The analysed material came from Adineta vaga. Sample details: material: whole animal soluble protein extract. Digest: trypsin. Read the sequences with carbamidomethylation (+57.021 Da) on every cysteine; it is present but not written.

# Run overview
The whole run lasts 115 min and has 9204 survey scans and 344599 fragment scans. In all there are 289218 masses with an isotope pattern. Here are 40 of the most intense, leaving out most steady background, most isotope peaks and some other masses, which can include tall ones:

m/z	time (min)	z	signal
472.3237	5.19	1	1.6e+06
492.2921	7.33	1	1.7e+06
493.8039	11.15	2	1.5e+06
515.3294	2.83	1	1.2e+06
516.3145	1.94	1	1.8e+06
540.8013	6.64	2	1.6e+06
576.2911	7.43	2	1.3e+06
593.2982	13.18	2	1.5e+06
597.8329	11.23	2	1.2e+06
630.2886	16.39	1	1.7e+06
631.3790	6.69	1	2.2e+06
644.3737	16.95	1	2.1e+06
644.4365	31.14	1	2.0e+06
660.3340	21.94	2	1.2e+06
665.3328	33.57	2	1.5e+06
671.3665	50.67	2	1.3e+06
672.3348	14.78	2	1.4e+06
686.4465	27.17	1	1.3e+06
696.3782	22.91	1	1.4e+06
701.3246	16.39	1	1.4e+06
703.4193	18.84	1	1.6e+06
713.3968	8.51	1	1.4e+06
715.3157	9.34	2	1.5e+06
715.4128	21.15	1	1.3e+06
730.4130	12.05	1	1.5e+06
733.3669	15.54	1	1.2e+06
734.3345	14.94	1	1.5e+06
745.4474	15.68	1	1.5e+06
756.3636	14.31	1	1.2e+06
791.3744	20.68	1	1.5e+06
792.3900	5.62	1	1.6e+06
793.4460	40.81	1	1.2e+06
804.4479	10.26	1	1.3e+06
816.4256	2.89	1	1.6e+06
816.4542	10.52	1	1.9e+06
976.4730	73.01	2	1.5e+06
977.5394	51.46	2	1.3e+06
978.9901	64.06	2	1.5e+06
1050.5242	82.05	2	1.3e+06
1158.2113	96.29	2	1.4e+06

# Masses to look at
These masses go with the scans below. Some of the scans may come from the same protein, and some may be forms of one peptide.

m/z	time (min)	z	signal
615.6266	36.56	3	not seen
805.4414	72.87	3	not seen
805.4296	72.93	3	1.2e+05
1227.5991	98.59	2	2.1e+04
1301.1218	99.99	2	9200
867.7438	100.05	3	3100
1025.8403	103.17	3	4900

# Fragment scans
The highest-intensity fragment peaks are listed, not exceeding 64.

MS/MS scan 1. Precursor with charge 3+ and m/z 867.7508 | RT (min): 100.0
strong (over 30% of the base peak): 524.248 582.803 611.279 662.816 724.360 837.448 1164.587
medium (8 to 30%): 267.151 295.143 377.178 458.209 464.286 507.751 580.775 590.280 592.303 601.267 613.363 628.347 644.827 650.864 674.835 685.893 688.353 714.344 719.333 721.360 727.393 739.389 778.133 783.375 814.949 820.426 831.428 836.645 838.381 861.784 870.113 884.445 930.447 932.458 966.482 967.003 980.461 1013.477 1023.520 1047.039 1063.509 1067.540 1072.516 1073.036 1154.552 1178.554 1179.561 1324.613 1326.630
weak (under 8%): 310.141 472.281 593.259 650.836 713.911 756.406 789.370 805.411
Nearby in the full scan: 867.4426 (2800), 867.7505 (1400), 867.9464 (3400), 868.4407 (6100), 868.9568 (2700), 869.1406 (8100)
Annotation:
724.360,y6
582.803,y10++
611.279,y5
837.448,y7
1164.587,y10
662.816,y11++
524.248,y4
966.482,y8
458.209,b3
721.360,internal-PLDFTF
377.178,y3
1072.516,y18++
1179.561,b9 iso1
1067.540,y9
1324.613,y11
820.426,y7-NH3
1013.477,b8-H2O
1178.554,b9
295.143,b2
267.151,a2
783.375,b6
1063.509,y18-H2O++
930.447,b7
593.259,y5-H2O
Candidate sequences: {"FFYPLDFTFVCPTEIISFSDR": "firm, 99%"}

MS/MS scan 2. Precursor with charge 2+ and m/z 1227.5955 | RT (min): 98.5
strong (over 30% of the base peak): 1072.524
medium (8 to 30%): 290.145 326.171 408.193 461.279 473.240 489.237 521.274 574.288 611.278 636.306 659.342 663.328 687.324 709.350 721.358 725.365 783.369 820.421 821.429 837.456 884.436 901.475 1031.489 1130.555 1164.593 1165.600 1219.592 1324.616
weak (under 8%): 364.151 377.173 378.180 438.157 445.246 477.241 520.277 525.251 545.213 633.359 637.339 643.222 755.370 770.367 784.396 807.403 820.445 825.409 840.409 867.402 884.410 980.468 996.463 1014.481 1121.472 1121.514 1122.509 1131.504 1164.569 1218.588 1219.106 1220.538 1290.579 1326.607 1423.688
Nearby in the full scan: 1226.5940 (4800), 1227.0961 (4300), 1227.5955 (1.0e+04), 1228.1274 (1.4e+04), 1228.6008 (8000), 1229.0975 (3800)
Compared with scan 1, the neutral mass is about 147.05 Da lighter. Shared peaks include scan 1's y3, y5, y7, y10, y11 and y18++. Moved by the same mass: scan 1's b6 to 636.306 (b5 here), b9 to 1031.489 (b8 here).
Annotation:
1072.524,y18++
783.369,b6
1031.489,b8
1324.616,y11
1130.555,b9
1165.600,y10 iso1
611.278,y5
1164.593,y10
636.306,b5
521.274,b4
326.171,internal-PLD
473.240,internal-PLDF
721.358,internal-PLDFTF
574.288,y10-NH3++
820.421,y7-NH3
408.193,b3
489.237,internal-YPLD
461.279,internal-IISF
290.145,y2
837.456,y7
1423.688,y12
884.410,b7
364.151,internal-DFT
1218.588,p-H2O++
377.173,y3
1290.579,b10
755.370,a6
Candidate sequences: {"FYPLDFTFVCPTEIISFSDR": "firm, 99%"}

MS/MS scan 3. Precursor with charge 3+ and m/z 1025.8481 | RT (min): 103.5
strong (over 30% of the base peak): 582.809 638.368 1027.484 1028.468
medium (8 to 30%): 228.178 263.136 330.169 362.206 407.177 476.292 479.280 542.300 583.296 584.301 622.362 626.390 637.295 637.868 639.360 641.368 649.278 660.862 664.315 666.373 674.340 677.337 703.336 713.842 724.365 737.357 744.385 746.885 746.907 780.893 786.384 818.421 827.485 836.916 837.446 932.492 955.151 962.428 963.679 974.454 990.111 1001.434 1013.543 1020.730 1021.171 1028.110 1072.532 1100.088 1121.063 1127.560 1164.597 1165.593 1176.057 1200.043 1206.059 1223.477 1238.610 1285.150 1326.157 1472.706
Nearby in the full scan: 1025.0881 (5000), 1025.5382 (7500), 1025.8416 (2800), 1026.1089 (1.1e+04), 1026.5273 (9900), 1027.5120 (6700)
Relative to scan 1, this peptide measures about 474.29 Da heavier. Recurring here: that scan's y6, y7, y10, y10++ and y18++. Shifted by that mass: that scan's b3 to 932.492 (b7 here).
Annotation:
582.809,y10++
622.362,b5
932.492,b7
837.446,y7
1165.593,y10 iso1
263.136,b2
1164.597,y10
362.206,b3
1072.532,y18++
703.336,y12-H2O++
724.365,y6
Candidate sequences: {"YVVLFFYPLDFTFVCPTEIISFSDR": "good, 90%"}

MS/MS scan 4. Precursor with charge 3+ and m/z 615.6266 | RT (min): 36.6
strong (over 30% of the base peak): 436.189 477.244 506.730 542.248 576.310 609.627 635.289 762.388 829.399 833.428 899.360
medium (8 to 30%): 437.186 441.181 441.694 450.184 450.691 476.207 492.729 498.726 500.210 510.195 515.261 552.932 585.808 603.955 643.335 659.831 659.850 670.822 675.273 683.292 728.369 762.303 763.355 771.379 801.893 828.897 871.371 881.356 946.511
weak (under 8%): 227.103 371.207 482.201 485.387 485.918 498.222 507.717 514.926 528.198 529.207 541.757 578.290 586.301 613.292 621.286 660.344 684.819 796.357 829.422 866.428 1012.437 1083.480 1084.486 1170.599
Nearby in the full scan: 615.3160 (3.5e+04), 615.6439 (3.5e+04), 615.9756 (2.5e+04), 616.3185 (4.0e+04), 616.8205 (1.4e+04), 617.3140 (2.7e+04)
Annotation:
833.428,y7
762.388,y6
576.310,y5
899.360,b8
542.248,b10++
506.730,b9++
477.244,y4
635.289,b11++
609.627,p-H2O+++
871.371,a8
450.184,b8++
946.511,y8
881.356,b8-H2O
771.379,y13++
441.181,b8-H2O++
552.932,y14+++
828.897,y14++
762.303,b7
675.273,b6
585.808,y10++
500.210,a5
510.195,b5-H2O
371.207,internal-LAW
684.819,b12++
1084.486,b10 iso1
1083.480,b10
1170.599,y10
1012.437,b9
528.198,b5
Candidate sequences: {"STDSHFSHLAWVNTSR": "firm, 99%"}

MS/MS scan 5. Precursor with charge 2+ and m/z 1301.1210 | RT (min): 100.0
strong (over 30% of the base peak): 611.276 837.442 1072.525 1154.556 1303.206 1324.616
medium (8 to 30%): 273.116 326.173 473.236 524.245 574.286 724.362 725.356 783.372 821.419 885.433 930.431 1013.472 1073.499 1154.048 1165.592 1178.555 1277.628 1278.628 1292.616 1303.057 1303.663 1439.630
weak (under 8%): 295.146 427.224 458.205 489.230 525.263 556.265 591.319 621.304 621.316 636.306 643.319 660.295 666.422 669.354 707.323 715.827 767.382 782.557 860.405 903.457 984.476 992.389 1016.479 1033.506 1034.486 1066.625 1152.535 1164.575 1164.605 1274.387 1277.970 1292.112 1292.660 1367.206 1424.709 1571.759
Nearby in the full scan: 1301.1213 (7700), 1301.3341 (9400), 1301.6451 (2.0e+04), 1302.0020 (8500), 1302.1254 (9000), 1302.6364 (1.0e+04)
The same neutral mass as scan 1, in a different charge state and at about the same time. Shared peaks include that scan's b9, y4, y5, y6, y7, y10, y11 and y18++.
Annotation:
1072.525,y18++
611.276,y5
837.442,y7
1324.616,y11
724.362,y6
930.431,b7
1292.616,p-NH3++
524.245,y4
326.173,internal-PLD
783.372,b6
1178.555,b9
473.236,internal-PLDF
1278.628,b10 iso1
1277.628,b10
273.116,y2-NH3
1013.472,b8-H2O
574.286,y10-NH3++
1154.048,y19++
295.146,b2
707.323,y6-NH3
1164.575,y10
1292.112,p-H2O++
458.205,b3
489.230,internal-YPLD
Candidate sequences: {"FFYPLDFTFVCPTEIISFSDR": "firm, 99%"}

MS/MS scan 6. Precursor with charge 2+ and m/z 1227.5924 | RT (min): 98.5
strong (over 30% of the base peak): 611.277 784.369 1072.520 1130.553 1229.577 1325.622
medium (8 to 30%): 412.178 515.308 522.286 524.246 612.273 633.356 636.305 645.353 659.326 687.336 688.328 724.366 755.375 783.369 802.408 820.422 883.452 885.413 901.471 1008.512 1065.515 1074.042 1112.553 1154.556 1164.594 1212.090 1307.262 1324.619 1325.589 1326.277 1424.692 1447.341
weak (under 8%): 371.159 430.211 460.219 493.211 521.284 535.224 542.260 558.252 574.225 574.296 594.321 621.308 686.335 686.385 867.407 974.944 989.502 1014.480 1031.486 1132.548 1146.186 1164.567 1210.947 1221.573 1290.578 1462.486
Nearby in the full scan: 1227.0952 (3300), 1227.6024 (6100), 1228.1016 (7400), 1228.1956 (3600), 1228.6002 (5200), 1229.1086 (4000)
The same precursor as scan 2 and at about the same time. Shared peaks include scan 2's b6, b8, b9, b10, y5, y10, y11 and y18++.
Annotation:
1072.520,y18++
611.277,y5
1130.553,b9
1325.622,y11 iso1
783.369,b6
1324.619,y11
1164.594,y10
636.305,b5
820.422,y7-NH3
724.366,y6
1112.553,b9-H2O
524.246,y4
755.375,a6
1290.578,b10
1031.486,b8
Candidate sequences: {"FYPLDFTFVCPTEIISFSDR": "firm, 99%"}

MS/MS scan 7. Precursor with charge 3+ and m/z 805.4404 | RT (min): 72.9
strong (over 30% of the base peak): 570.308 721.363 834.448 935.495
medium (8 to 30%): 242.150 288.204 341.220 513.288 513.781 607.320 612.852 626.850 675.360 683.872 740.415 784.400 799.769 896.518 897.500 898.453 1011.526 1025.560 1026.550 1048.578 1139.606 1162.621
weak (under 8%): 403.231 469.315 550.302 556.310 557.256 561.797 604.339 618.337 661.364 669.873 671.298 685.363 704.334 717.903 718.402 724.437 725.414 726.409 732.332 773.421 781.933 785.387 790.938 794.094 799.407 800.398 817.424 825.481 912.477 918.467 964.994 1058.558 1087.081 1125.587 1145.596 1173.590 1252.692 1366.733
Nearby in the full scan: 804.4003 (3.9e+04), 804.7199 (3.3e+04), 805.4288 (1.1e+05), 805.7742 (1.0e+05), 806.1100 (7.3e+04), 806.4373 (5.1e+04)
Annotation: -
Candidate sequences: unknown

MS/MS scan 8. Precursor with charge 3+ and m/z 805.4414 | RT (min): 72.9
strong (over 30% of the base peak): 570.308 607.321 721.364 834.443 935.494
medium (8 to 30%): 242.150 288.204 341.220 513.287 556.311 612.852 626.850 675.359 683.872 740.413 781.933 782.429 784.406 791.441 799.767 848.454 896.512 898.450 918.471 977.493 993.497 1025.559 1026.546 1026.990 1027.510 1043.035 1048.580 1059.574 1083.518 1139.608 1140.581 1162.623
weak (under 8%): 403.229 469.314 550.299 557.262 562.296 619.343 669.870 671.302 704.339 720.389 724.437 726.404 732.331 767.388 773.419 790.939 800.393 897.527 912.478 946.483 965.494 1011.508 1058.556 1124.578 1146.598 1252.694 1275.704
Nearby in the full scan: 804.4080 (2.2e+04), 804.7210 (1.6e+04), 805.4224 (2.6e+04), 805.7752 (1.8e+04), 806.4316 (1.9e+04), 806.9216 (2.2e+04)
Annotation: -
Candidate sequences: no reliable match

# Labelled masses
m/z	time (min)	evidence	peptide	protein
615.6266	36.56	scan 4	STDSHFSHLAWVNTSR	Thioredoxin peroxidase (A0A816BLR5)
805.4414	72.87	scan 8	no label	-
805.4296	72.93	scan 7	no label	-
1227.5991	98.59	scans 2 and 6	FYPLDFTFVCPTEIISFSDR	Thioredoxin peroxidase (A0A816BLR5)
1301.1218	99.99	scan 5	FFYPLDFTFVCPTEIISFSDR	Thioredoxin peroxidase (A0A816BLR5)
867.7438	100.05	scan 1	FFYPLDFTFVCPTEIISFSDR	Thioredoxin peroxidase (A0A816BLR5)
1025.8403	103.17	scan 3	YVVLFFYPLDFTFVCPTEIISFSDR	Thioredoxin peroxidase (A0A816BLR5)

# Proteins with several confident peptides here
- Scans 1, 2, 3, 4, 5 and 6: 4 peptides of Thioredoxin peroxidase (EDS130_LOCUS32781, A0A816BLR5, Adineta ricciae). These scans cover residues 34-58 and 73-88 of its 195 residues.